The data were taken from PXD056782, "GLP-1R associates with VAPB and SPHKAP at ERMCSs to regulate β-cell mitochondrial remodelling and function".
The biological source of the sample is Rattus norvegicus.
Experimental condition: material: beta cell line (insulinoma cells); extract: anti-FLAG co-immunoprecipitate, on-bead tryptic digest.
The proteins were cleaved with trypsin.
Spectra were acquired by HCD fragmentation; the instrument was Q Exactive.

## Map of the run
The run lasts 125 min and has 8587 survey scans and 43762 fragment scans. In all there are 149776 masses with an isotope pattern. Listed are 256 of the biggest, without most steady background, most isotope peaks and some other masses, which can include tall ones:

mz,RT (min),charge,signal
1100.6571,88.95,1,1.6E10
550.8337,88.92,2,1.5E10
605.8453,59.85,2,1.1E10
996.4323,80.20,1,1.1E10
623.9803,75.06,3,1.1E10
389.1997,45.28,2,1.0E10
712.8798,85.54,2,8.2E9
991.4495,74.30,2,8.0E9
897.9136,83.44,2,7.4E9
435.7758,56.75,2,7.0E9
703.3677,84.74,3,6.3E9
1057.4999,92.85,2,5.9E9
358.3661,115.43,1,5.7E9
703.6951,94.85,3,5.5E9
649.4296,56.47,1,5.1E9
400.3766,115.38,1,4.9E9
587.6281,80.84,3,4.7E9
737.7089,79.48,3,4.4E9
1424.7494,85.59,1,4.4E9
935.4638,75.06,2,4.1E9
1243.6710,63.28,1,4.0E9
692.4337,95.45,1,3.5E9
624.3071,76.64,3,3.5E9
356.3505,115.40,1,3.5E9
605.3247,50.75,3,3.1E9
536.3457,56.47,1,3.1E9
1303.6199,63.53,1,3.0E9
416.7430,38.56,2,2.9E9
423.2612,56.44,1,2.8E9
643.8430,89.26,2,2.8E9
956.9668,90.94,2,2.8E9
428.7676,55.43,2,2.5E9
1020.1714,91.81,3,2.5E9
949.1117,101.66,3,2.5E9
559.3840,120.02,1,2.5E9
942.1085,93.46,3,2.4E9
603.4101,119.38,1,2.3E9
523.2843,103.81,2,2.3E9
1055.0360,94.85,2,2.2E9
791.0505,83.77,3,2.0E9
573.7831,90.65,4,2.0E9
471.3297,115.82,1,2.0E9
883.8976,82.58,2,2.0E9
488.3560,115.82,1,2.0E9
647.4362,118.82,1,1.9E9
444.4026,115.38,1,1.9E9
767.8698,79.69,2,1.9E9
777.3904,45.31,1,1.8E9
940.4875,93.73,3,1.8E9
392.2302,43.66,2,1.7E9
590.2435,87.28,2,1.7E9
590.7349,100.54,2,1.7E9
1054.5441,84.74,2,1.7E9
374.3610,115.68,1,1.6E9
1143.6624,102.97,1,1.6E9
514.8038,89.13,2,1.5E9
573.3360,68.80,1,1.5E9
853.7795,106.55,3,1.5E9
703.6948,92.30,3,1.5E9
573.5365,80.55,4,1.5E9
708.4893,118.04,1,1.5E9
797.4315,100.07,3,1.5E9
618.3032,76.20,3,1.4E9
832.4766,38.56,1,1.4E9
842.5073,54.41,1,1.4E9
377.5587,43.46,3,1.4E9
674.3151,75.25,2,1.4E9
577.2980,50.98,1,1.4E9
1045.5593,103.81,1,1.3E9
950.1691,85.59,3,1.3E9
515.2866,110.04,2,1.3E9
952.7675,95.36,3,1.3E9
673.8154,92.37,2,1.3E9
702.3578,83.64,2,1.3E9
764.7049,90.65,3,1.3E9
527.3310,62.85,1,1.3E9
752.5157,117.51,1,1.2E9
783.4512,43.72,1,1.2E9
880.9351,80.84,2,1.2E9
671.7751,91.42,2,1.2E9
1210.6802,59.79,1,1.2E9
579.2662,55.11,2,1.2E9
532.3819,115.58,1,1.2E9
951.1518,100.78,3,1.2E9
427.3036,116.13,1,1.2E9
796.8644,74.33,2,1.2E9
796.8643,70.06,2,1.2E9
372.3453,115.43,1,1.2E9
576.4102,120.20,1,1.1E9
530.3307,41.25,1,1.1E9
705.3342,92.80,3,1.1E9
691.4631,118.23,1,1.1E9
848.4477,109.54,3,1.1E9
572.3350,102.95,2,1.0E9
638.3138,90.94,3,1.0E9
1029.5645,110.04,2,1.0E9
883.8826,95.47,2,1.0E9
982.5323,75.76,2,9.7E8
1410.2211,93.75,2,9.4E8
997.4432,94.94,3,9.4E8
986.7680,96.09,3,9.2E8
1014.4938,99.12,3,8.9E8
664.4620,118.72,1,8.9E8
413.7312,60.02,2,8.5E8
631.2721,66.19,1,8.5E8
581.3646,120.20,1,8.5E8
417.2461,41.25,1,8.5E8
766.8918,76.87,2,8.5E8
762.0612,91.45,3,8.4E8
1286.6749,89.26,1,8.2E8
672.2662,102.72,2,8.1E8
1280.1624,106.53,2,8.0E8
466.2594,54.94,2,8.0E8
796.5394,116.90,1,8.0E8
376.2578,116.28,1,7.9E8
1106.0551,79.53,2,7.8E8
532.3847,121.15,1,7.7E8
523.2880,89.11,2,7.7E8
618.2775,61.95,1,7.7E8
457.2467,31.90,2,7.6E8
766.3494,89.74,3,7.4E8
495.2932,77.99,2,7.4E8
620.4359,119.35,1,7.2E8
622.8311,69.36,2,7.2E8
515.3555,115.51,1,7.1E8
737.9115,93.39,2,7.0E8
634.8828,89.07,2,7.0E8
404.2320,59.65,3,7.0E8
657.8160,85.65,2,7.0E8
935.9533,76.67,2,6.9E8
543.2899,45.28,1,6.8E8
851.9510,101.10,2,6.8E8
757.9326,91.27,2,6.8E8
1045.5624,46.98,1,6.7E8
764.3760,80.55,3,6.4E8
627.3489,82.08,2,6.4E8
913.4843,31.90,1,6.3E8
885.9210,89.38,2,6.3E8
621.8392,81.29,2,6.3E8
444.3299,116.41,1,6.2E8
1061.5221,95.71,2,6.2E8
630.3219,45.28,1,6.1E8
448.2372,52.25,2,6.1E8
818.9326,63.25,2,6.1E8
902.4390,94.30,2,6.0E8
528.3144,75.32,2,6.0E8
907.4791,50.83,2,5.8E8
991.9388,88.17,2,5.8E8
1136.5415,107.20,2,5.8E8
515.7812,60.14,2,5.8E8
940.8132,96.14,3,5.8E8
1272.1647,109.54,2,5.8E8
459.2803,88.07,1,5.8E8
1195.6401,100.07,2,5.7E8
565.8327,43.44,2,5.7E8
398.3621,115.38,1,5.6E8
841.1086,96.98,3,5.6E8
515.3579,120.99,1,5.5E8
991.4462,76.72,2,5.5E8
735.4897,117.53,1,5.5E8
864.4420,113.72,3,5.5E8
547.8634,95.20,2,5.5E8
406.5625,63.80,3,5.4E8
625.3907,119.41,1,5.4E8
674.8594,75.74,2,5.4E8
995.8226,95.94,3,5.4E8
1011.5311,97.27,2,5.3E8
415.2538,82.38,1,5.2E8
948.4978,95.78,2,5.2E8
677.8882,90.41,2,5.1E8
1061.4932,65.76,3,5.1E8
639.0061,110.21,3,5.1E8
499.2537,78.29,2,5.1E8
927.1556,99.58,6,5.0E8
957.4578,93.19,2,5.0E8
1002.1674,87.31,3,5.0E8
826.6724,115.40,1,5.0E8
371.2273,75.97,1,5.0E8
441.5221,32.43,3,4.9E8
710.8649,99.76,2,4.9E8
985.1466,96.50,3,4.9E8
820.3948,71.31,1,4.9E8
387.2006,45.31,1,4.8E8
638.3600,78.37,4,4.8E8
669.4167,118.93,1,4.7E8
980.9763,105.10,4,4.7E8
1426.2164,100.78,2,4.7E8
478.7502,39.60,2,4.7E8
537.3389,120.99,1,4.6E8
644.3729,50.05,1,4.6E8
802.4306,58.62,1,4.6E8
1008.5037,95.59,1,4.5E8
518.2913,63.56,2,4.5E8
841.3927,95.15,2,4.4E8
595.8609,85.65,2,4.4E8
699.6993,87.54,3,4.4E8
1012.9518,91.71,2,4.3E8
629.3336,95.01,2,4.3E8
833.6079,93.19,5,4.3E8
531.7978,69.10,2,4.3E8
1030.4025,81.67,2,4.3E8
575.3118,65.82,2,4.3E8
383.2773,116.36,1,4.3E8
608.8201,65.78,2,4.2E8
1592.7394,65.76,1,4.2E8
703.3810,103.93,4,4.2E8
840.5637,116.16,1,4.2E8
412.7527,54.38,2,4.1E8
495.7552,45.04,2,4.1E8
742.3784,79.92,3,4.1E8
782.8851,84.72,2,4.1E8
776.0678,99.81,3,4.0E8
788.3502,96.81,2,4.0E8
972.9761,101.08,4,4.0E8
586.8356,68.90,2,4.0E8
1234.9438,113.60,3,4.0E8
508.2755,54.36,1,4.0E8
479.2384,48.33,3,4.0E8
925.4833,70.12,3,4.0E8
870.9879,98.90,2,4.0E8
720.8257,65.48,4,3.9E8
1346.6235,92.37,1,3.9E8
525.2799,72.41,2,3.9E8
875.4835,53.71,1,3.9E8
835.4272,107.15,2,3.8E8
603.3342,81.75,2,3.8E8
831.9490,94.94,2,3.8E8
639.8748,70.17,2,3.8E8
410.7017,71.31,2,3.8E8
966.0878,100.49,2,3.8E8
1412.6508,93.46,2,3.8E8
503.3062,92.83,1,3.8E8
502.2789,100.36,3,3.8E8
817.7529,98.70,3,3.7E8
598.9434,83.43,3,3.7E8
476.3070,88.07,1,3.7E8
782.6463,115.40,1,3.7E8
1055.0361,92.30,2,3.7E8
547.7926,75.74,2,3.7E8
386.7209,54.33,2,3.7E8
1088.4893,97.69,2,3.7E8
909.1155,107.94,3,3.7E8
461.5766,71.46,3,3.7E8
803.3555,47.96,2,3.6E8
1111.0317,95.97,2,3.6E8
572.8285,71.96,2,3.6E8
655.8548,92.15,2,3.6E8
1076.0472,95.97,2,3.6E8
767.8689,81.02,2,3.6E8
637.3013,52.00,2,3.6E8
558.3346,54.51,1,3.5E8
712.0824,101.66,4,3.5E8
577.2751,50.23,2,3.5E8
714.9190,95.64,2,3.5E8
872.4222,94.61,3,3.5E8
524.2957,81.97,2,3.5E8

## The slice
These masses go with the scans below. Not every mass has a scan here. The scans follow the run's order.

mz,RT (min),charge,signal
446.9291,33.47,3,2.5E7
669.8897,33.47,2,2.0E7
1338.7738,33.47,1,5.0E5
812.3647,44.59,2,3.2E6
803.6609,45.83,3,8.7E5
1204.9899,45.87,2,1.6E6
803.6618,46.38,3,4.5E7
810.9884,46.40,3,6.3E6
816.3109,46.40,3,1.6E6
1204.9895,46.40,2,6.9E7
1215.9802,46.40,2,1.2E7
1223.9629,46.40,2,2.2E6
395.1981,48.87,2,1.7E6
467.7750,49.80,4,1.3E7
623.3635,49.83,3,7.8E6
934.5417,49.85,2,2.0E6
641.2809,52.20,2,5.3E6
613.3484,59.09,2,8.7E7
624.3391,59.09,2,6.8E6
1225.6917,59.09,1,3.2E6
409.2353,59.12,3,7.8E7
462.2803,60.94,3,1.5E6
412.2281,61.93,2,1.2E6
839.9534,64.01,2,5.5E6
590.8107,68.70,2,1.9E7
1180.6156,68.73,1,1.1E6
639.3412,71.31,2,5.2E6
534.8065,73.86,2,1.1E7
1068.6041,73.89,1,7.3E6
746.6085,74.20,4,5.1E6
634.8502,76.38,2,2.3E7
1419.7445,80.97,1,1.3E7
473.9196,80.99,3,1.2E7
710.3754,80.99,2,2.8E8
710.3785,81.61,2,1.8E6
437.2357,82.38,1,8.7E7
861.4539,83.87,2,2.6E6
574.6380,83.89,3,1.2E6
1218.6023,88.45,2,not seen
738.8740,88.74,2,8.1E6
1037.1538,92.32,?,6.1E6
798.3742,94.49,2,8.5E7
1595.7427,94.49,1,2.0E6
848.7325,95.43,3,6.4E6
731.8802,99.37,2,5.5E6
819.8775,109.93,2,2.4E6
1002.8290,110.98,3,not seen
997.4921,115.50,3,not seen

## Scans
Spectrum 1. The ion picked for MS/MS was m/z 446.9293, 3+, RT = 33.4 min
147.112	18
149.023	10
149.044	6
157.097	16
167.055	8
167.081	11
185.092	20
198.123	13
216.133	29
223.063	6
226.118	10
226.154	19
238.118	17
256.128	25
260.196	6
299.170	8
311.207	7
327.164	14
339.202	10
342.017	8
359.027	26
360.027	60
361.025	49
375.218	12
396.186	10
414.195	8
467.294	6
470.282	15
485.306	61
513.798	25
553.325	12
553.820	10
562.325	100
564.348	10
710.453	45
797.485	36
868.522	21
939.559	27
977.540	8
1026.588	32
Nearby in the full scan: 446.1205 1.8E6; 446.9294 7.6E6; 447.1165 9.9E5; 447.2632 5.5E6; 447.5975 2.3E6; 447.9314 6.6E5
Assignments: y1 147.112, y2 260.196, y5 485.306, y7 710.453, y8 797.485, y9 868.522, y10 939.559, y10²⁺ 470.282, y11 1026.588, y11²⁺ 513.798, y12²⁺ 562.325, y12³⁺ 375.218, b2 216.133, b3²⁺ 157.097, y12-H2O²⁺ 553.325, b2-H2O 198.123, int PS-H2O 167.081, int PS 185.092, int PGA 226.118, int KP 226.154, int PSA-H2O 238.118, int PSA 256.128, int PSAA 327.164, int PGAL 339.202, int PSAAS 414.195, int PKPGAL 564.348
Plausible peptides: {"SKPSAASPKPGALK": 0.99}

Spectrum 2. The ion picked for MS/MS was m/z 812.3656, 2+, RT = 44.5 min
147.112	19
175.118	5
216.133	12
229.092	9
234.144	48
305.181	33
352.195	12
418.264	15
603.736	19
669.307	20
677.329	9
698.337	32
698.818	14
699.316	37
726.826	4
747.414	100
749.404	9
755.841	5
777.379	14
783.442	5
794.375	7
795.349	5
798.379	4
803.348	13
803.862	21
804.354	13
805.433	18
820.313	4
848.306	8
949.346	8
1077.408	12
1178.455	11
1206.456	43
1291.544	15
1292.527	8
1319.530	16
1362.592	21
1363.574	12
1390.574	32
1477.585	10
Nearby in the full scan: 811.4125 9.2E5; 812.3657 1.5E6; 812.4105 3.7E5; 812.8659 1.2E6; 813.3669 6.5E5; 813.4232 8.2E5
Assignments: y1 147.112, y2 234.144, y3 305.181, y4 418.264, y14²⁺ 726.826, b4 229.092, b10 848.306, b11 949.346, b12 1077.408, b13 1206.456, b14 1319.530, b15 1390.574, b16 1477.585, y2-H2O 216.133, a10 820.313, a13 1178.455, a14 1291.544, p-H2O²⁺ 803.348, p-NH3²⁺ 803.862
Plausible peptides: {"GGGGPGGEQETQELASK + a sodium ion in place of a proton (+21.982 Da) (site open)": 0.90}

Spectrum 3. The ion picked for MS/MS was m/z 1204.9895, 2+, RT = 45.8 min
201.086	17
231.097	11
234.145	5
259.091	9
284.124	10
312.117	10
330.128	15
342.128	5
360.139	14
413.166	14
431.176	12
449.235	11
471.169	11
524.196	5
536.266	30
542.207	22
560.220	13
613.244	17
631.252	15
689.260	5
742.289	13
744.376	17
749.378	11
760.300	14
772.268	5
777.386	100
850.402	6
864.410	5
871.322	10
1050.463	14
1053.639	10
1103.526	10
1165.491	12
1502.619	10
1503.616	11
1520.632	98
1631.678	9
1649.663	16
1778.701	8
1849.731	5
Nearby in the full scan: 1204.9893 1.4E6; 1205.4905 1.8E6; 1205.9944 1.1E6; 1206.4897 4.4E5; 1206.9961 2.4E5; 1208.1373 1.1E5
Assignments: y2 234.145, y5 449.235, y6 536.266, y8 749.378, y9 864.410, y11 1050.463, y12 1165.491, y15 1520.632, y16 1649.663, y17 1778.701, y18 1849.731, b2 201.086, b4 431.176, b5 560.220, b6 631.252, b7 760.300, y15-H2O 1502.619, y15-NH3 1503.616, y16-H2O 1631.678, b3-H2O 284.124, b4-H2O 413.166, b5-H2O 542.207, b6-H2O 613.244, b7-H2O 742.289, b8-H2O 871.322, int ET 231.097, int EE 259.091, int EEA-H2O 312.117, int EEA 330.128, int ETE-H2O 342.128, int ETE 360.139, int PEED 471.169
Plausible peptides: {"AETEEAEEPEEDGEDNVSGSASK": 0.98}

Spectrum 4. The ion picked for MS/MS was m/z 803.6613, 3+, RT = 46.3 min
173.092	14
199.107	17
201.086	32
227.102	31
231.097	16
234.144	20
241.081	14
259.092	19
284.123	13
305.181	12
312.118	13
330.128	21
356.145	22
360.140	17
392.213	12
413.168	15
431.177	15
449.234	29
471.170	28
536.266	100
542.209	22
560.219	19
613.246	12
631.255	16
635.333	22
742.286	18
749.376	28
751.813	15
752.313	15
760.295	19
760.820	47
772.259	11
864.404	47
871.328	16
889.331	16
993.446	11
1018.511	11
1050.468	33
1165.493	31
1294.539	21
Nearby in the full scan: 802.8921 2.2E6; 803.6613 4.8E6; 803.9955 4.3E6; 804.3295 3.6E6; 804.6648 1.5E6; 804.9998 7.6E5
Same neutral mass as scan 3, at another charge and at about the same time. The peaks in common include scan 3's b7, y2, y5, y6, y8, y9, y11 and y12.
Assignments: y2 234.144, y3 305.181, y4 392.213, y5 449.234, y6 536.266, y7 635.333, y8 749.376, y9 864.404, y10 993.446, y11 1050.468, y12 1165.493, y13 1294.539, y15²⁺ 760.820, b2 201.086, b4 431.177, b5 560.219, b6 631.255, b7 760.295, y15-H2O²⁺ 751.813, y15-NH3²⁺ 752.313, b3-H2O 284.123, b4-H2O 413.168, b5-H2O 542.209, b6-H2O 613.246, b7-H2O 742.286, b8-H2O 871.328, a2 173.092, int EP-CO 199.107, int EP 227.102, int ET 231.097, int EE-H2O 241.081, int EE 259.092, int EEA-H2O 312.118, int EEA 330.128, int EEP 356.145, int ETE 360.140, int PEED 471.170
Plausible peptides: {"AETEEAEEPEEDGEDNVSGSASK": 0.99}

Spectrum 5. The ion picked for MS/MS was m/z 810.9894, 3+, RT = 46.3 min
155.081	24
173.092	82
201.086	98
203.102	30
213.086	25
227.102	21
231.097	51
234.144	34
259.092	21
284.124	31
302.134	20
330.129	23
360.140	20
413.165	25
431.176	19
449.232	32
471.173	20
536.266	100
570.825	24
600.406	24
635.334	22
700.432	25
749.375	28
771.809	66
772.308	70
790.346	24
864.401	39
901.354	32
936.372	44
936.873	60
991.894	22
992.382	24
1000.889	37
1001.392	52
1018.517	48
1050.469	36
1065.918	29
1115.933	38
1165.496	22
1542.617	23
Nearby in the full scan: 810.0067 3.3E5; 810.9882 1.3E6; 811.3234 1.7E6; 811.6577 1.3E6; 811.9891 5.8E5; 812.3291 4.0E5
Relative to scan 3, the neutral mass is about 21.98 Da heavier. Shared peaks include that scan's b4, y2, y5, y6, y8, y9, y11 and y12. Moved by the same mass: that scan's y15 to 1542.617.
Assignments: y2 234.144, y5 449.232, y6 536.266, y7 635.334, y8 749.375, y9 864.401, y11 1050.469, y12 1165.496, y15 1542.617, y15²⁺ 771.809, y18²⁺ 936.372, y19²⁺ 1000.889, y21²⁺ 1115.933, b2 201.086, b3 302.134, b4 431.176, y19-H2O²⁺ 991.894, y19-NH3²⁺ 992.382, b3-H2O 284.124, b4-H2O 413.165, a2 173.092, int ET-CO 203.102, int ET-H2O 213.086, int EP 227.102, int ET 231.097, int EE 259.092, int EEA 330.129, int ETE 360.140, y15²⁺ M+1 772.308, y18²⁺ M+1 936.873, y19²⁺ M+1 1001.392
Plausible peptides: {"AETEEAEEPEEDGEDNVSGSASK + a sodium ion in place of a proton (+21.982 Da) (site open)": 0.90}

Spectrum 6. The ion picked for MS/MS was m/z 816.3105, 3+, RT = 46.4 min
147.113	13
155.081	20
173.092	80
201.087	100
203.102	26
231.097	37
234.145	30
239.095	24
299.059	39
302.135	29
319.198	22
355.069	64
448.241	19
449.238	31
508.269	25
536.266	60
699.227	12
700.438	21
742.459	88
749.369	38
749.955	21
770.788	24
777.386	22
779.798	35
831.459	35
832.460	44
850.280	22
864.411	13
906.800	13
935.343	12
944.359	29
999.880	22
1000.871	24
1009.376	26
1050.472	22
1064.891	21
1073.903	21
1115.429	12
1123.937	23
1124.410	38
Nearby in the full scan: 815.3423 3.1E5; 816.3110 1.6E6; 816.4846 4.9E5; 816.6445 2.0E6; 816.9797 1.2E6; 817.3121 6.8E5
Compared with scan 3, this peptide measures about 37.95 Da heavier. The peaks in common include that scan's b2, y2, y5, y6, y8, y9 and y11.
Assignments: y1 147.113, y2 234.145, y5 449.238, y6 536.266, y8 749.369, y9 864.411, y11 1050.472, y15²⁺ 779.798, y18²⁺ 944.359, y21²⁺ 1123.937, b2 201.087, b3 302.135, b10 1115.429, y15-H2O²⁺ 770.788, y18-H2O²⁺ 935.343, y19-H2O²⁺ 999.880, y20-NH3²⁺ 1064.891, a2 173.092, int ET-CO 203.102, int ET 231.097
Plausible peptides: {"AETEEAEEPEEDGEDNVSGSASK with a calcium ion in place of two protons (+37.947 Da); the site is not settled": 0.90}

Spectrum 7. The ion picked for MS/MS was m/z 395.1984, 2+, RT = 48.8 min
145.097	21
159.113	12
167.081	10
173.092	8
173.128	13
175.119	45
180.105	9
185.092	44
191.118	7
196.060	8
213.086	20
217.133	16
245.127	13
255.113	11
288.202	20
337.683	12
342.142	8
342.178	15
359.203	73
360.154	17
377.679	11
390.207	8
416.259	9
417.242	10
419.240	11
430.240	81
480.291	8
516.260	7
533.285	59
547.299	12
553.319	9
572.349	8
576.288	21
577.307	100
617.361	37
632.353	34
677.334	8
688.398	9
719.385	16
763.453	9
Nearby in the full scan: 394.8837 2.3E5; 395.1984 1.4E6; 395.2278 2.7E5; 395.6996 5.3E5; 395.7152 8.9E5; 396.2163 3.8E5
Assignments: y1 175.119, y3 359.203, y4 430.240, y5 577.307, y6²⁺ 337.683, b2 213.086, b3 360.154, y2-NH3 245.127, y3-NH3 342.178, b3-H2O 342.142, a2 185.092
Plausible peptides: {"DPFAPSR": 0.99}
Likely interfering peptide: ASVNMLR, charge 2, m/z 395.72; its peaks: y2 288.202, y3 419.240, y4 533.285, y5 632.353, y6 719.385

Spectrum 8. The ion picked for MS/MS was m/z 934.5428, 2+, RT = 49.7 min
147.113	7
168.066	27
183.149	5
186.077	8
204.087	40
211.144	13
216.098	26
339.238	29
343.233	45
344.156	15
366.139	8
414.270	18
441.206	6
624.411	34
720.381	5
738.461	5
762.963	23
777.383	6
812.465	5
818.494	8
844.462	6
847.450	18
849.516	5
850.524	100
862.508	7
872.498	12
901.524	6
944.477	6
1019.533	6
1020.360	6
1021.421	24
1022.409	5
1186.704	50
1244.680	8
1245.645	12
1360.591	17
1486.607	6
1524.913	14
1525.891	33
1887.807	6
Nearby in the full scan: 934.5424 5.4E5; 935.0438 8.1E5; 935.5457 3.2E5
Assignments: y1 147.113, y3 343.233, y4 414.270, y6 624.411, y8 862.508, y11 1186.704, y14 1524.913, y14²⁺ 762.963, b2 216.098, b3 344.156, b4 441.206, b11 1244.680, y15-NH3²⁺ 818.494, int PLK 339.238
Plausible peptides: {"SQQPLKPQVHTPIAPVK": 0.99}

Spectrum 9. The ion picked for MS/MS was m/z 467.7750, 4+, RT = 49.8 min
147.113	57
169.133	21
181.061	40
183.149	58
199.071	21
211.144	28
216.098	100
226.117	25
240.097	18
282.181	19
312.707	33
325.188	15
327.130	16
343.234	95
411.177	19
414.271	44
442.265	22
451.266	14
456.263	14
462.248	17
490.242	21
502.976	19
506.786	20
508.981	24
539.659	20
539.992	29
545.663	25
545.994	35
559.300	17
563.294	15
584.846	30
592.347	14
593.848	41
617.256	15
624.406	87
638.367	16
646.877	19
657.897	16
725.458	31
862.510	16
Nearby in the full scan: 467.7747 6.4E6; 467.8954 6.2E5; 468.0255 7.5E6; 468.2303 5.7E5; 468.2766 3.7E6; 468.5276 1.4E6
The same neutral mass as scan 8, in a different charge state and at about the same time. Shared peaks include that scan's b2, y1, y3, y4, y6 and y8.
Assignments: y1 147.113, y3 343.234, y4 414.271, y6 624.406, y6²⁺ 312.707, y7 725.458, y8 862.510, y11²⁺ 593.848, y12²⁺ 657.897, y14³⁺ 508.981, b2 216.098, y11-H2O²⁺ 584.846, b2-NH3 199.071, b3-NH3 327.130, int PL-CO 183.149, int PL 211.144, int QP 226.117, int PIA 282.181, int PQV 325.188, int PQVH 462.248, int PQVHT 563.294
Plausible peptides: {"SQQPLKPQVHTPIAPVK": 0.99}

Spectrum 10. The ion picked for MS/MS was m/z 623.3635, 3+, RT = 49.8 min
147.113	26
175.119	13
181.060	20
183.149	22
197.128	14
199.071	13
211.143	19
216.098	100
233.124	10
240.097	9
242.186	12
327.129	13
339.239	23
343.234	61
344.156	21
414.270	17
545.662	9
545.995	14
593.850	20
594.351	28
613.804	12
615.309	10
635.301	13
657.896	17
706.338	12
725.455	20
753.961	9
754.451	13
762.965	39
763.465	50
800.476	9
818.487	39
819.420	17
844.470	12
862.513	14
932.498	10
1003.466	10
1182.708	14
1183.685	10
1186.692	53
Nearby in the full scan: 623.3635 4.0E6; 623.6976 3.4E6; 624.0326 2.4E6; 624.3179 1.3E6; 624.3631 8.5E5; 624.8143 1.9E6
The same neutral mass as scan 9, at another charge and at about the same time. Shared peaks include scan 9's b2, y1, y3, y4, y7, y8, y11²⁺ and y12²⁺.
Assignments: y1 147.113, y3 343.234, y4 414.270, y7 725.455, y8 862.513, y11 1186.692, y11²⁺ 593.850, y12²⁺ 657.896, y14²⁺ 762.965, y16³⁺ 594.351, b2 216.098, b3 344.156, y14-H2O²⁺ 753.961, y14-NH3²⁺ 754.451, y15-NH3²⁺ 818.487, b2-NH3 199.071, b3-NH3 327.129, int PL-CO 183.149, int PV 197.128, int PL 211.143, int LK 242.186, int PLK 339.239, y14²⁺ M+1 763.465
Plausible peptides: {"SQQPLKPQVHTPIAPVK": 0.99}

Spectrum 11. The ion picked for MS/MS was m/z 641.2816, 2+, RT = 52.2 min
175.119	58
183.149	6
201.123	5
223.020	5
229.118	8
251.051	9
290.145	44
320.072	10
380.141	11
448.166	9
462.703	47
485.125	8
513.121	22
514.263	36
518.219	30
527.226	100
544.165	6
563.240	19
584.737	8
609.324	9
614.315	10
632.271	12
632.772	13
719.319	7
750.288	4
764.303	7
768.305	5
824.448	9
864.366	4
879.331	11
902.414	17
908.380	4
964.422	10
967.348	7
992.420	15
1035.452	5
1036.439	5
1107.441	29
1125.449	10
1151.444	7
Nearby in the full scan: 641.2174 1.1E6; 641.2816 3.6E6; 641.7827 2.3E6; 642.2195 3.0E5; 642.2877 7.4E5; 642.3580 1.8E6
Assignments: none made
Plausible peptides: no peptide assigned

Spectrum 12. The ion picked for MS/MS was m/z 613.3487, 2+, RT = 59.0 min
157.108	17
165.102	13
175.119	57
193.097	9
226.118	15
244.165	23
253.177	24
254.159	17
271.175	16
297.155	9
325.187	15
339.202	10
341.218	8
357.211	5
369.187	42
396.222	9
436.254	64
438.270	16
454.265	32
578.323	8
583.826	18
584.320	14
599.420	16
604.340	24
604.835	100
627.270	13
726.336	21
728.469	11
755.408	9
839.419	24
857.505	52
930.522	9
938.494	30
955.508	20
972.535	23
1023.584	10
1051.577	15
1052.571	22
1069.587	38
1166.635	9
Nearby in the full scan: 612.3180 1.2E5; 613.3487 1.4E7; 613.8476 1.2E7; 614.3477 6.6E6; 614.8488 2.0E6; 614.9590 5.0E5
Assignments: y1 175.119, y5 599.420, y6 728.469, y7 857.505, y8 972.535, y9 1069.587, b2 254.159, b3 369.187, b5 627.270, b6 726.336, b7 839.419, b8 938.494, b9 1051.577, y1-H2O 157.108, y2-NH3 271.175, y8-NH3 955.508, y9-NH3 1052.571, a9 1023.584, p-H2O²⁺ 604.340, p-NH3²⁺ 604.835
Plausible peptides: {"RPDEEVLVLR": 0.99}

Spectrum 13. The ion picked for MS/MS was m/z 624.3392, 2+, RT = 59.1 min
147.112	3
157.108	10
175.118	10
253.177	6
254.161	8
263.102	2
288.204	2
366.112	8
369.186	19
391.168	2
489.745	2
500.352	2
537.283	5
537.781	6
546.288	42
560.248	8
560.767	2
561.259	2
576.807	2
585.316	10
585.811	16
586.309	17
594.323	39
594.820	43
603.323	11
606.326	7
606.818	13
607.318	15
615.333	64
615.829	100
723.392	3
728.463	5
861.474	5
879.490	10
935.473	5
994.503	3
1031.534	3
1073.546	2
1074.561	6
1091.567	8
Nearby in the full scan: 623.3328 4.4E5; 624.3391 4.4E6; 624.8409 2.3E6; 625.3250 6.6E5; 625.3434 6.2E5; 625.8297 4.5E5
Relative to scan 12, the neutral mass is about 21.98 Da heavier. The peaks in common include that scan's b2, b3 and y1. Shifted by that mass: that scan's b9 to 1073.546, y7 to 879.490, y9 to 1091.567.
Assignments: y1 175.118, y2 288.204, y4 500.352, y7 879.490, y9 1091.567, y9²⁺ 546.288, b2 254.161, b3 369.186, b9 1073.546, b9²⁺ 537.283, y1-H2O 157.108, y7-H2O 861.474, p-H2O²⁺ 615.333, p-NH3²⁺ 615.829, b9²⁺ M+1 537.781
Plausible peptides: {"RPDEEVLVLR + a sodium ion in place of a proton (+21.982 Da) (site open)": 0.90}

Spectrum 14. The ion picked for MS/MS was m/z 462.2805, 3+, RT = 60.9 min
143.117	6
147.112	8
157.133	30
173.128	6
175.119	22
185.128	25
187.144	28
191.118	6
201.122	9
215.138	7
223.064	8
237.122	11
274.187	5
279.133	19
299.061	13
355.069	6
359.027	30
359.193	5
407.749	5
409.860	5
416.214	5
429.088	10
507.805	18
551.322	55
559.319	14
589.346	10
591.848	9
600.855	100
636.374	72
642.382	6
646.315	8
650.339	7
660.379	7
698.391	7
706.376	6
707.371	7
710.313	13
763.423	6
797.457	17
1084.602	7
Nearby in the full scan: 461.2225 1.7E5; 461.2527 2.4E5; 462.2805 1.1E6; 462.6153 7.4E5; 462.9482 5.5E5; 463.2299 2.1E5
Assignments: y1 175.119, y5 559.319, y7²⁺ 407.749, y9²⁺ 507.805, y10²⁺ 551.322, y11²⁺ 600.855, y12²⁺ 636.374, b2 185.128, y6-NH3 698.391, y7-NH3 797.457, y10-NH3 1084.602, y11-H2O²⁺ 591.848, a2 157.133, int SI-CO 173.128, int SI 201.122
Plausible peptides: {"LAVSSIVRPSSIR": 0.99}

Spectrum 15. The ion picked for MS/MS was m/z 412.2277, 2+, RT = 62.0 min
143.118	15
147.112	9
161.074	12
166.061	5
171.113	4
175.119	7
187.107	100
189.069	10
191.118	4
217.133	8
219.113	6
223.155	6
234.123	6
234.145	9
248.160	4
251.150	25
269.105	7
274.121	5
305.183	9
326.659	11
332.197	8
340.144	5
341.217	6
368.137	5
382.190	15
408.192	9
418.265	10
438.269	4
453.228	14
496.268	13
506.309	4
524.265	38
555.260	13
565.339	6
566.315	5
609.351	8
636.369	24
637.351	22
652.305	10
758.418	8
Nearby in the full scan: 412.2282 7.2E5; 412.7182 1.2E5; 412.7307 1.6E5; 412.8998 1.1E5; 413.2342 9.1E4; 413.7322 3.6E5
Assignments: y2 187.107, b2 251.150, b3 382.190, b4 453.228, b5 524.265, b6 637.351, a2 223.155, a5 496.268, a6 609.351, int HM 269.105, int MAA 274.121, int HMA 340.144
Plausible peptides: {"LHMAALPA": 0.80}

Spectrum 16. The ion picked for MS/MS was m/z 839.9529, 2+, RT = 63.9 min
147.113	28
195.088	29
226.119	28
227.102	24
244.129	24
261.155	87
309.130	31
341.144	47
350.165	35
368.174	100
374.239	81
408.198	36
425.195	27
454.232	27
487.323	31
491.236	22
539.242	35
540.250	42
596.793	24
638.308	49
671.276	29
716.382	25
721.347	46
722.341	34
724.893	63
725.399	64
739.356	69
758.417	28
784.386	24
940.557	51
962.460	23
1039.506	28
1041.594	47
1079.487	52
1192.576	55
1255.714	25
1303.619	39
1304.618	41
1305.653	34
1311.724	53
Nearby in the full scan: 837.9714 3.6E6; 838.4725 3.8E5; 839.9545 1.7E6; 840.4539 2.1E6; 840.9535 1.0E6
Assignments: y1 147.113, y2 261.155, y3 374.239, y4 487.323, y9 1041.594, y12 1311.724, y13²⁺ 724.893, b3 368.174, b4 425.195, b5 539.242, b6 638.308, b7 739.356, b10 1079.487, b10²⁺ 540.250, b11 1192.576, b11²⁺ 596.793, b12 1305.653, y2-NH3 244.129, y13-NH3²⁺ 716.382, b3-H2O 350.165, b7-H2O 721.347, int HG 195.088, int PE 227.102, int HGN 309.130, int PEN 341.144, int VHGN 408.198, int PENI 454.232, y13²⁺ M+1 725.399
Plausible peptides: {"MVHGNVTPENIILNK": 0.99}

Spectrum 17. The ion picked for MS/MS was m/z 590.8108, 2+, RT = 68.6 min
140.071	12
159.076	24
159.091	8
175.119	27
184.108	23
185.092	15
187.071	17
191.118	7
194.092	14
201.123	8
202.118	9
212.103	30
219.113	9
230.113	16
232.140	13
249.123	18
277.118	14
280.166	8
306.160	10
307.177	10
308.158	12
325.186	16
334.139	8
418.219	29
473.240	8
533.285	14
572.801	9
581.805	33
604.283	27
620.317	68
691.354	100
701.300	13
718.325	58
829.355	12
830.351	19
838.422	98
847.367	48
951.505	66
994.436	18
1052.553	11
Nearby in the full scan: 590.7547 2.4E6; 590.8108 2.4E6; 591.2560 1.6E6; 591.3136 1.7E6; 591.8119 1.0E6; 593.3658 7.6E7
Assignments: y1 175.119, y2 306.160, y4 533.285, y5 620.317, y6 691.354, y7 838.422, y8 951.505, y9 1052.553, b2 230.113, b2-H2O 212.103, b3-H2O 325.186, b4-NH3 473.240, a2 202.118, p-H2O²⁺ 581.805, int AS 159.076, int FA-CO 191.118, int FA 219.113
Plausible peptides: {"QTLFASQVMR": 0.99}
Likely interfering peptide: DAFENGEWGR, charge 2, m/z 590.75; its peaks: b2 187.071, y2 232.140, b3 334.139, y3 418.219, y5 604.283, y6 718.325, y7 847.367, y8 994.436

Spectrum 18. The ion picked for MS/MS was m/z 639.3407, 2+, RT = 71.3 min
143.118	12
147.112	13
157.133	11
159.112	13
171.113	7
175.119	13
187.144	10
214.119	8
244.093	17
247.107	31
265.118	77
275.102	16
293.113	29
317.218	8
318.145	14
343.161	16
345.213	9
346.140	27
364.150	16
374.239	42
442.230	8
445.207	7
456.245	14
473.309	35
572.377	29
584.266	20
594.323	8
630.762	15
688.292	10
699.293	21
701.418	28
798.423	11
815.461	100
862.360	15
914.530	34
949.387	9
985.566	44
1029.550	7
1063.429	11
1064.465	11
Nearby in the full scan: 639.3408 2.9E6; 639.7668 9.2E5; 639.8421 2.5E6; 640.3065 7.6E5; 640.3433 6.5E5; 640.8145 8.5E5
Assignments: y1 147.112, y3 317.218, y4 374.239, y5 473.309, y6 572.377, y7 701.418, y8 815.461, y9 914.530, y10 985.566, b2 293.113, b3 364.150, b2-H2O 275.102, b3-H2O 346.140, b4-H2O 445.207, b6-H2O 688.292, a2 265.118, int AV-CO 143.118, int AV 171.113, int VN 214.119, int NE 244.093, int VNE 343.161, int VNEV 442.230
Plausible peptides: {"EYAVNEVVGGIK": 0.99}
Likely interfering peptide: QSNSYDMFMR, charge 2, m/z 639.77; its peaks: y1 175.119, y4 584.266, y5 699.293, y6 862.360, y7 949.387, y8 1063.429

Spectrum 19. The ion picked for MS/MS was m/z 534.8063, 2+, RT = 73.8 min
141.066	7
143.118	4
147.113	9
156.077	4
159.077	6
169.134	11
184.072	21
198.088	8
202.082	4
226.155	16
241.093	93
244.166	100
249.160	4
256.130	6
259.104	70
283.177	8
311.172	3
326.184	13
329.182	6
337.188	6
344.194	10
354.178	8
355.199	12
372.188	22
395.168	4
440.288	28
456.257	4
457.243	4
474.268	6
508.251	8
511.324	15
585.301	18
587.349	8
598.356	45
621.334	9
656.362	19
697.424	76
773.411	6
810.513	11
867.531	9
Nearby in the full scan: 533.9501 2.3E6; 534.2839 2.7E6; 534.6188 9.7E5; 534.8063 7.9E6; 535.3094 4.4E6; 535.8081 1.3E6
Assignments: y1 147.113, y2 244.166, y4 440.288, y5 511.324, y6 598.356, y7 697.424, y8 810.513, y9 867.531, b2 202.082, b3 259.104, b4 372.188, y2-H2O 226.155, b2-H2O 184.072, b3-H2O 241.093, b4-H2O 354.178, a4 344.194, int TG-H2O 141.066, int TG 159.077, int SAP 256.130, int VSAP 355.199
Plausible peptides: {"(carb)-GTGIVSAPVPK": 0.85}

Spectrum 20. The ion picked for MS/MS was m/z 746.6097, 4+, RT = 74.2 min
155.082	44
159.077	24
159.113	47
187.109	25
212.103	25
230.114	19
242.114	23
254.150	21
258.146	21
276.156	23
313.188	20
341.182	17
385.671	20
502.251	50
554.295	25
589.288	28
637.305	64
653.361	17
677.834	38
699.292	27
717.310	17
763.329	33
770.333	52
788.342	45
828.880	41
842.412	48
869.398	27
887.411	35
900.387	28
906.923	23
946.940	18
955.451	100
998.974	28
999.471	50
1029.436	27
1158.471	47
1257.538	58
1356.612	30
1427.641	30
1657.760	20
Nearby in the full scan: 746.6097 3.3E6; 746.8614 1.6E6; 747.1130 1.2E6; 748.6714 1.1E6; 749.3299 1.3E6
Assignments: y2 276.156, y4 502.251, y5 589.288, y7 763.329, y8 900.387, y9 1029.436, y10 1158.471, y11 1257.538, y12 1356.612, y13 1427.641, y15²⁺ 828.880, y17²⁺ 906.923, y18²⁺ 955.451, y18³⁺ 637.305, y19²⁺ 998.974, b2 159.077, b3 230.114, b8 717.310, b9 788.342, b10 887.411, y2-H2O 258.146, y18-NH3²⁺ 946.940, b3-H2O 212.103, b8-H2O 699.292, b9-H2O 770.333, b10-H2O 869.398, int PG 155.082, int VS-CO 159.113, int VS 187.109, int SPG 242.114, int PGV 254.150, int VSPG 341.182, int PGVTQA 554.295, y19²⁺ M+1 999.471
Plausible peptides: {"ASAEGEATAVVSPGVTQAVVEEHCASPEEK via the M+1 peak": 0.99}

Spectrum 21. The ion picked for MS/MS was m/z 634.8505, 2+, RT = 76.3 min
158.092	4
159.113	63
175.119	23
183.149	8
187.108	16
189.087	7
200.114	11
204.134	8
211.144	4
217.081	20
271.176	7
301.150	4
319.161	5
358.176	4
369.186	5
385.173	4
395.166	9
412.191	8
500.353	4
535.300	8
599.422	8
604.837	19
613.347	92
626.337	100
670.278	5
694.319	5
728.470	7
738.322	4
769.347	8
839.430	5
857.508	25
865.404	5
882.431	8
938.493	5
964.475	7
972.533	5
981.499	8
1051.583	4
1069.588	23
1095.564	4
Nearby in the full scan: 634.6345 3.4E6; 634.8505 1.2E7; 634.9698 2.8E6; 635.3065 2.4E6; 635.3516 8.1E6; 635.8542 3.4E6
Compared with scan 12, the neutral mass is about 43.00 Da heavier. The peaks in common include that scan's y1, y5, y6, y7, y8 and y9. Moved by the same mass: scan 12's b3 to 412.191, b5 to 670.278, b6 to 769.347, b7 to 882.431, b8 to 981.499.
Assignments: y1 175.119, y4 500.353, y5 599.422, y6 728.470, y7 857.508, y8 972.533, y9 1069.588, y9²⁺ 535.300, b1 200.114, b3 412.191, b5 670.278, b6 769.347, b6²⁺ 385.173, b7 882.431, b8 981.499, y1-NH3 158.092, y2-NH3 271.176, y9-H2O 1051.583, b3-NH3 395.166, b7-NH3 865.404, b8-NH3 964.475, p-NH3²⁺ 626.337
Plausible peptides: {"(carb)-RPDEEVLVLR": 0.85}

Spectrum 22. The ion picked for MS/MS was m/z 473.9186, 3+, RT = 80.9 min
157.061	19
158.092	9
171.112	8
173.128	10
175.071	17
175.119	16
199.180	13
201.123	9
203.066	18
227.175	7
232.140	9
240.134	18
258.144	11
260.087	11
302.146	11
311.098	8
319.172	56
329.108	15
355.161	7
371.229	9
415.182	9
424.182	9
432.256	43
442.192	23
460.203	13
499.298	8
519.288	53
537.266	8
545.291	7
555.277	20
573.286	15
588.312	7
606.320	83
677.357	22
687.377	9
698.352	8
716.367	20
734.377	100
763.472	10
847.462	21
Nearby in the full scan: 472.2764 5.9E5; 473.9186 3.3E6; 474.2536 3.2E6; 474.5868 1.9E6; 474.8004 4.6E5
Assignments: y1 175.119, y2 232.140, y3 319.172, y4 432.256, y5 519.288, y6 606.320, y7 677.357, y8 734.377, y9 847.462, b2 203.066, b3 260.087, b5 460.203, b6 573.286, y1-NH3 158.092, y3-NH3 302.146, y6-H2O 588.312, y8-H2O 716.367, b4-H2O 329.108, b5-H2O 442.192, b6-H2O 555.277, a2 175.071, a6 545.291, int LG 171.112, int SL-CO 173.128, int LL-CO 199.180, int SL 201.123, int LL 227.175, int GSL-H2O 240.134, int GSL 258.144, int GSLL 371.229
Plausible peptides: {"SDGSLLLGASSLSGR": 0.99}

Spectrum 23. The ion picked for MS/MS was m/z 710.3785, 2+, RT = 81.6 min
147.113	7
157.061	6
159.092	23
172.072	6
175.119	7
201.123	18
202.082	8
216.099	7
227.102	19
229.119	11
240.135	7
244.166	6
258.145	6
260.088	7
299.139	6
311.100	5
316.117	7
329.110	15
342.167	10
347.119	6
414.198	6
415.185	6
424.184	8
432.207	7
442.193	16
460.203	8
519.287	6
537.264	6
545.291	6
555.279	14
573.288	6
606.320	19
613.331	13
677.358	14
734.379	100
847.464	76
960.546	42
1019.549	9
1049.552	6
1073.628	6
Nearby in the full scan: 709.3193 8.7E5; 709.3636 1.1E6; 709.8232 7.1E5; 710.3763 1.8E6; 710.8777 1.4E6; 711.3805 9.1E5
Same neutral mass as scan 22, at another charge. Shared peaks include scan 22's b5, b6, y1, y5, y6, y7, y8 and y9.
Assignments: y1 175.119, y5 519.287, y6 606.320, y7 677.358, y8 734.379, y9 847.464, y10 960.546, y11 1073.628, b3 260.088, b4 347.119, b5 460.203, b6 573.288, b4-H2O 329.110, b5-H2O 442.193, b6-H2O 555.279, a5 432.207, a6 545.291, int SL 201.123, int GAS 216.099, int GSL-H2O 240.135, int GSL 258.145
Plausible peptides: {"SDGSLLLGASSLSGR": 0.99}

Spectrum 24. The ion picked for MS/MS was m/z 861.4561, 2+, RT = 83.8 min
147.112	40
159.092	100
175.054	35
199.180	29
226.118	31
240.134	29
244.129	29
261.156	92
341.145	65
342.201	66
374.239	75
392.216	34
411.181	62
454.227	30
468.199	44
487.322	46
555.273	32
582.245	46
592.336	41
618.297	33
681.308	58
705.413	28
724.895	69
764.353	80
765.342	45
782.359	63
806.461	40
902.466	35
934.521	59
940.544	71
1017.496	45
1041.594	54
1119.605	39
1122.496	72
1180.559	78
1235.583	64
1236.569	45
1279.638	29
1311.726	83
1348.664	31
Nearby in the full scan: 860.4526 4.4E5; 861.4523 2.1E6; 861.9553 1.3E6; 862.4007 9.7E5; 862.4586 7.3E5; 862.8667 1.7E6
Compared with scan 16, the neutral mass is about 43.01 Da heavier. The peaks in common include scan 16's y1, y2, y3, y4, y9, y12 and y13²⁺. Moved by the same mass: scan 16's b3 to 411.181, b4 to 468.199, b5 to 582.245, b6 to 681.308, b7 to 782.359.
Assignments: y1 147.112, y2 261.156, y3 374.239, y4 487.322, y8 940.544, y9 1041.594, y12 1311.726, y13²⁺ 724.895, b1 175.054, b3 411.181, b4 468.199, b5 582.245, b6 681.308, b7 782.359, b10 1122.496, b11 1235.583, b11²⁺ 618.297, b12 1348.664, y2-NH3 244.129, b7-H2O 764.353, b7-NH3 765.342, int PEN 341.145, int PENI 454.227
Plausible peptides: {"(carb)-MVHGNVTPENIILNK": 0.90}

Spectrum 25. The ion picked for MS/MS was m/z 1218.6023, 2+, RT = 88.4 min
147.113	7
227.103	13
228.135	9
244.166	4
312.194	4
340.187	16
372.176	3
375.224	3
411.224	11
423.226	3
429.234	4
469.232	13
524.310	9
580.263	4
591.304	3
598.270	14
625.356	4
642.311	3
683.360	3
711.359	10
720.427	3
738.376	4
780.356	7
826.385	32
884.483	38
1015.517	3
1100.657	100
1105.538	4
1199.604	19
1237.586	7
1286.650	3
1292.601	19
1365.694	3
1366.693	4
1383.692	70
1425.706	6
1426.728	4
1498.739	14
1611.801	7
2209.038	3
Assignments: y1 147.113, y3 375.224, y8 884.483, y9 1015.517, y11 1199.604, y12 1286.650, y13 1383.692, y14 1498.739, y15 1611.801, y20 2209.038, b2 228.135, b11 1237.586, y11-H2O²⁺ 591.304, y13-H2O 1365.694, int PEI 340.187, int EIE 372.176, int PEIE 469.232, int PEIEE 598.270, int PEIEEL 711.359, y13-H2O M+1 1366.693
Plausible peptides: {"VQPEIEELDPSPSMPGQQVLDK": 0.90}

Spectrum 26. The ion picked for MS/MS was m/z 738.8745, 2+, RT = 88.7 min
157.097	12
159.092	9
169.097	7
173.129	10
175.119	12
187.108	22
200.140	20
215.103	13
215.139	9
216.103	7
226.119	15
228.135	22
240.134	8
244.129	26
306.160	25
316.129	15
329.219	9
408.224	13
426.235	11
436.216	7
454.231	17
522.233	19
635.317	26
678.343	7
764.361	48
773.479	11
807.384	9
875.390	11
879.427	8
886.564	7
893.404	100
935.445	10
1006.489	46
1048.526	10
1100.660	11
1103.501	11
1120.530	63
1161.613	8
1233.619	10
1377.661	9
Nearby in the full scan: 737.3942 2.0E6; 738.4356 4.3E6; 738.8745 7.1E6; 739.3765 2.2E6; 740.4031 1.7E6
Assignments: y1 175.119, y2 306.160, y4 522.233, y5 635.317, y6 764.361, y7 893.404, y8 1006.489, y9 1120.530, y10 1233.619, y12 1377.661, b2 157.097, b3 244.129, y7-H2O 875.390, y9-NH3 1103.501, b3-H2O 226.119, b5-NH3 454.231, int LN-CO 200.140, int LN 228.135
Plausible peptides: {"VGSLNLEELSEMR": 0.99}

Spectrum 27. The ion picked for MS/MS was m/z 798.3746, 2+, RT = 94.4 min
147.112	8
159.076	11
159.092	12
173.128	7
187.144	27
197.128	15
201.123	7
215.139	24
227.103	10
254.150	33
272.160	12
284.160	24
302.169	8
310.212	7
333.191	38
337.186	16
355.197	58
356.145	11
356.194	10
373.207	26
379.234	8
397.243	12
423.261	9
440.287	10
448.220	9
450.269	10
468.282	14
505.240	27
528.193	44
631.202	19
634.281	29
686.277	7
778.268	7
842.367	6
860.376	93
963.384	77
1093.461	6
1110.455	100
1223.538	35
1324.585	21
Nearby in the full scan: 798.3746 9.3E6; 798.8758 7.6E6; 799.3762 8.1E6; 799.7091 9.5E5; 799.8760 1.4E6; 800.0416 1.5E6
Assignments: y1 147.112, y2 333.191, y3 448.220, y4 505.240, y5 634.281, y7 860.376, y8 963.384, y9 1110.455, y10 1223.538, y11 1324.585, b2 159.076, b3 272.160, b4 373.207, y7-H2O 842.367, b3-H2O 254.150, b4-H2O 355.197, b5-H2O 468.282, int SL-CO 173.128, int LT-CO 187.144, int LT-H2O 197.128, int SL 201.123, int LT 215.139, int PE 227.103, int SLT-H2O 284.160, int SLT 302.169, int PEE 356.145, int PEEGD 528.193, immonium W 159.092
Plausible peptides: {"ASLTLFCPEEGDWK": 0.99}

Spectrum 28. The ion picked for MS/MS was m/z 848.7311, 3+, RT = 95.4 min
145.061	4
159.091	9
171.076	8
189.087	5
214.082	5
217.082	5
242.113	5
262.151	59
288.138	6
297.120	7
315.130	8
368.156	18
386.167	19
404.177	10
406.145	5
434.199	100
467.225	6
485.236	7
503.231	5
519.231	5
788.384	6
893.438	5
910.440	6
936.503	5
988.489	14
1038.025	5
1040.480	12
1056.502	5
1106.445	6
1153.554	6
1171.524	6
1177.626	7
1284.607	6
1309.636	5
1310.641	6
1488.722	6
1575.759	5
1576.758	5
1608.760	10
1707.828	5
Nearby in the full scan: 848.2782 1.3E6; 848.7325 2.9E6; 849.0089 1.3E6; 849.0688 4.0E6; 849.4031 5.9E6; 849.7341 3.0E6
Assignments: y2 262.151, y4 434.199, b2 145.061, b5 404.177, b3-H2O 214.082, b4-H2O 315.130, b5-H2O 386.167, b6-H2O 485.236, int ST-H2O 171.076, int ST 189.087, int GVM 288.138
Plausible peptides: {"SGSTAVGVMISPTHIYFINC(diox)GDSR": 0.35}

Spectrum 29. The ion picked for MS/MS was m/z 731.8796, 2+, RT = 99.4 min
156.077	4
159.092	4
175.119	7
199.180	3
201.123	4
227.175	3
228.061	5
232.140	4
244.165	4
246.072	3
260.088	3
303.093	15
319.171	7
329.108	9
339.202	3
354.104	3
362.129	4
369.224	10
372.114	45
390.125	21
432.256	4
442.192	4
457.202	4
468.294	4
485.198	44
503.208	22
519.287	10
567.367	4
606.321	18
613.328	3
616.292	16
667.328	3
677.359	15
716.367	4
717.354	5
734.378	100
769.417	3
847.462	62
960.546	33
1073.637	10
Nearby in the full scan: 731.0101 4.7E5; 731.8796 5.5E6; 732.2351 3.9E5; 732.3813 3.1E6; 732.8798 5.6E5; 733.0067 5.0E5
Relative to scan 23, this peptide measures about 43.00 Da heavier. The peaks in common include scan 23's y1, y5, y6, y7, y8, y9, y10 and y11. Moved by the same mass: that scan's b3 to 303.093, b4 to 390.125, b5 to 503.208, b6 to 616.292.
Assignments: y1 175.119, y2 232.140, y3 319.171, y4 432.256, y5 519.287, y6 606.321, y7 677.359, y8 734.378, y9 847.462, y10 960.546, y11 1073.637, b2 246.072, b3 303.093, b4 390.125, b5 503.208, b6 616.292, y8-H2O 716.367, y8-NH3 717.354, b2-H2O 228.061, b4-H2O 372.114, b5-H2O 485.198, a4 362.129, int LL-CO 199.180, int SL 201.123, int LL 227.175, int DGS 260.088
Plausible peptides: {"(carb)-SDGSLLLGASSLSGR": 0.90}

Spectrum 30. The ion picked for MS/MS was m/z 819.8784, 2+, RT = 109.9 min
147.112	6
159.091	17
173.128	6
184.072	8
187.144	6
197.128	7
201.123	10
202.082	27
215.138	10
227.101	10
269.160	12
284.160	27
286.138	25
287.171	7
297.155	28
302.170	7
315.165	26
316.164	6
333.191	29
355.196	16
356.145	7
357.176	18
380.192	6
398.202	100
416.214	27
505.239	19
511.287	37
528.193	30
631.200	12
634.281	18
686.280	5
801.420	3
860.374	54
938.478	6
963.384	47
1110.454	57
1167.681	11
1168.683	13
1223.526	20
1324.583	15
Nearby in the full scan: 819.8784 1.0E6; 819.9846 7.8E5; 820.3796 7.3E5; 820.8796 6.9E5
Compared with scan 27, this peptide measures about 43.01 Da heavier. Shared peaks include scan 27's y2, y4, y5, y7, y8, y9, y10 and y11. Shifted by that mass: that scan's b2 to 202.082, b3 to 315.165, b4 to 416.214.
Assignments: y1 147.112, y2 333.191, y4 505.239, y5 634.281, y7 860.374, y8 963.384, y9 1110.454, y10 1223.526, y11 1324.583, b2 202.082, b3 315.165, b4 416.214, y2-NH3 316.164, b2-H2O 184.072, b3-H2O 297.155, b4-H2O 398.202, b5-H2O 511.287, a3 287.171, int SL-CO 173.128, int LT-CO 187.144, int LT-H2O 197.128, int SL 201.123, int LT 215.138, int PE 227.101, int SLT-H2O 284.160, int SLT 302.170, int PEE 356.145, int PEEGD 528.193, immonium W 159.091
Plausible peptides: {"(carb)-ASLTLFCPEEGDWK": 0.90}

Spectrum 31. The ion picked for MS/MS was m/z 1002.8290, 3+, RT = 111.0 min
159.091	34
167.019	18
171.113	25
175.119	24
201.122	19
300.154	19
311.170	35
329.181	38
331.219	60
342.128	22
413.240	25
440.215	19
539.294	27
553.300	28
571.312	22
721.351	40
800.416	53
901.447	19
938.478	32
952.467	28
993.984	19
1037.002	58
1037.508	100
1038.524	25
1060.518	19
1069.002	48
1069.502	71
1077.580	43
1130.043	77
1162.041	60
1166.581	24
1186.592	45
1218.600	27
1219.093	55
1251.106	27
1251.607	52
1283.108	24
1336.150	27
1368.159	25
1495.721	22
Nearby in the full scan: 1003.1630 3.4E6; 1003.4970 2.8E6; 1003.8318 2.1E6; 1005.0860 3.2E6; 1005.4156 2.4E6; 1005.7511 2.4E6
Assignments: y1 175.119, y2 331.219, y9 1077.580, y9²⁺ 539.294, y13²⁺ 800.416, y15²⁺ 901.447, y18²⁺ 1069.002, y19²⁺ 1162.041, y21²⁺ 1283.108, y23²⁺ 1368.159, b4 329.181, b6 571.312, y18-CH4SO²⁺ 1037.002, y19-CH4SO²⁺ 1130.043, y21-CH4SO²⁺ 1251.106, b4-H2O 311.170, b6-H2O 553.300, int GLE 300.154, int IGLE 413.240, immonium W 159.091, y18-CH4SO²⁺ M+1 1037.508, y18²⁺ M+1 1069.502, y21-CH4SO²⁺ M+1 1251.607
Plausible peptides: {"SAIGLELWSM(ox)TSDIFFDNFIISGDRR": 0.90}

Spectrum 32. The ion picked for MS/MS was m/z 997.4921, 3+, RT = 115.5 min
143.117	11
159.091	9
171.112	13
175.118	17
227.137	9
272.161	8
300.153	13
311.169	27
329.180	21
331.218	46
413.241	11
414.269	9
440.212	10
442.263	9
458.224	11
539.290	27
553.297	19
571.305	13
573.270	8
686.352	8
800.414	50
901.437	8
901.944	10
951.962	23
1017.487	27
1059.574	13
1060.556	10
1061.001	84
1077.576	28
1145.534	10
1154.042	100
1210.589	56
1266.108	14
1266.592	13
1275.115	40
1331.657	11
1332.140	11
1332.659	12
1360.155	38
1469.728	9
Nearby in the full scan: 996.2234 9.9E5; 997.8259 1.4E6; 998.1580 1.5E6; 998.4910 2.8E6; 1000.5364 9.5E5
Against scan 31, the neutral mass is about 16.01 Da lighter. Recurring here: that scan's b4, b6, y1, y2, y9, y9²⁺, y13²⁺ and y15²⁺. Shifted by that mass, divided by the ion's charge: that scan's y18²⁺ to 1061.001, y19²⁺ to 1154.042, y21²⁺ to 1275.115, y23²⁺ to 1360.155.
Assignments: y1 175.118, y2 331.218, y9 1077.576, y9²⁺ 539.290, y13²⁺ 800.414, y15²⁺ 901.437, y16²⁺ 951.962, y17²⁺ 1017.487, y18²⁺ 1061.001, y19²⁺ 1154.042, y20²⁺ 1210.589, y21²⁺ 1275.115, y22²⁺ 1331.657, y23²⁺ 1360.155, b3 272.161, b4 329.180, b5 442.263, b6 571.305, y5-NH3 573.270, y6-NH3 686.352, y9-H2O 1059.574, y9-NH3 1060.556, y19-NH3²⁺ 1145.534, y21-H2O²⁺ 1266.108, y21-NH3²⁺ 1266.592, b4-H2O 311.169, b6-H2O 553.297, a5 414.269, int IG-CO 143.117, int IG 171.112, int GLE 300.153, int IGLE 413.241, immonium W 159.091, y15²⁺ M+1 901.944
Plausible peptides: {"SAIGLELWSMTSDIFFDNFIISGDRR": 0.99}

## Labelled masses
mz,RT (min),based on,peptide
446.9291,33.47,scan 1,SKPSAASPKPGALK
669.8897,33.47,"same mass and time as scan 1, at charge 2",SKPSAASPKPGALK
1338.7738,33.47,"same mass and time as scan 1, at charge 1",SKPSAASPKPGALK
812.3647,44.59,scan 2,GGGGPGGEQETQELASK with a sodium ion in place of a proton (+21.982 Da); the site is not settled
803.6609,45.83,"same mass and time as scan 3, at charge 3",AETEEAEEPEEDGEDNVSGSASK
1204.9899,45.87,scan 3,AETEEAEEPEEDGEDNVSGSASK
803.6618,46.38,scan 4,AETEEAEEPEEDGEDNVSGSASK
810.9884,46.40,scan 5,"AETEEAEEPEEDGEDNVSGSASK, carrying a sodium ion in place of a proton (+21.982 Da) at an undetermined site"
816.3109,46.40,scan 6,AETEEAEEPEEDGEDNVSGSASK with a calcium ion in place of two protons (+37.947 Da) (unlocalised)
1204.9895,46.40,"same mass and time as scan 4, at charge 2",AETEEAEEPEEDGEDNVSGSASK
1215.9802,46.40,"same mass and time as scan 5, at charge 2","AETEEAEEPEEDGEDNVSGSASK plus a sodium ion in place of a proton (+21.982 Da), site not determined"
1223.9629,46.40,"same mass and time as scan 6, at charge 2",AETEEAEEPEEDGEDNVSGSASK + a calcium ion in place of two protons (+37.947 Da) (site open)
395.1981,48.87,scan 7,DPFAPSR
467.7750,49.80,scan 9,SQQPLKPQVHTPIAPVK
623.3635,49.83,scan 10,SQQPLKPQVHTPIAPVK
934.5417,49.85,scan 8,SQQPLKPQVHTPIAPVK
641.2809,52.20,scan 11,unlabelled
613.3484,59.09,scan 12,RPDEEVLVLR
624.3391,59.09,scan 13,"RPDEEVLVLR plus a sodium ion in place of a proton (+21.982 Da), site not determined"
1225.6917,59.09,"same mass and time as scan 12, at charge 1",RPDEEVLVLR
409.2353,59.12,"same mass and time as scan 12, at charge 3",RPDEEVLVLR
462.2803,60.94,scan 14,LAVSSIVRPSSIR
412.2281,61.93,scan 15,LHMAALPA (uncertain)
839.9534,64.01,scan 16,MVHGNVTPENIILNK
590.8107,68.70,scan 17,QTLFASQVMR
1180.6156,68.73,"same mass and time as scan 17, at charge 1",QTLFASQVMR
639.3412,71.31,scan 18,EYAVNEVVGGIK
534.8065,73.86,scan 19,(carb)-GTGIVSAPVPK
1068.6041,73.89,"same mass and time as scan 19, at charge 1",(carb)-GTGIVSAPVPK
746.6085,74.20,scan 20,ASAEGEATAVVSPGVTQAVVEEHCASPEEK via the M+1 peak
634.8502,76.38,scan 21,(carb)-RPDEEVLVLR
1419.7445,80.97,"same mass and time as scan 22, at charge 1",SDGSLLLGASSLSGR
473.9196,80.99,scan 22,SDGSLLLGASSLSGR
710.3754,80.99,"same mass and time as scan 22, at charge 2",SDGSLLLGASSLSGR
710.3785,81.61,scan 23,SDGSLLLGASSLSGR
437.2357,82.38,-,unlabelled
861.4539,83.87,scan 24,(carb)-MVHGNVTPENIILNK
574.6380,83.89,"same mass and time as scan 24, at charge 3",(carb)-MVHGNVTPENIILNK
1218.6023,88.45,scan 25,VQPEIEELDPSPSMPGQQVLDK
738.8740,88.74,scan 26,VGSLNLEELSEMR
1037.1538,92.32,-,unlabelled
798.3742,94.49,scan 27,ASLTLFCPEEGDWK
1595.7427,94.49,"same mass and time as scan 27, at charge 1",ASLTLFCPEEGDWK
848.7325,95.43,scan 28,SGSTAVGVMISPTHIYFINC(diox)GDSR (only a guess)
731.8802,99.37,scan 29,(carb)-SDGSLLLGASSLSGR
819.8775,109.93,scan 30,(carb)-ASLTLFCPEEGDWK
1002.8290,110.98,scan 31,SAIGLELWSM(ox)TSDIFFDNFIISGDRR
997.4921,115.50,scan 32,SAIGLELWSMTSDIFFDNFIISGDRR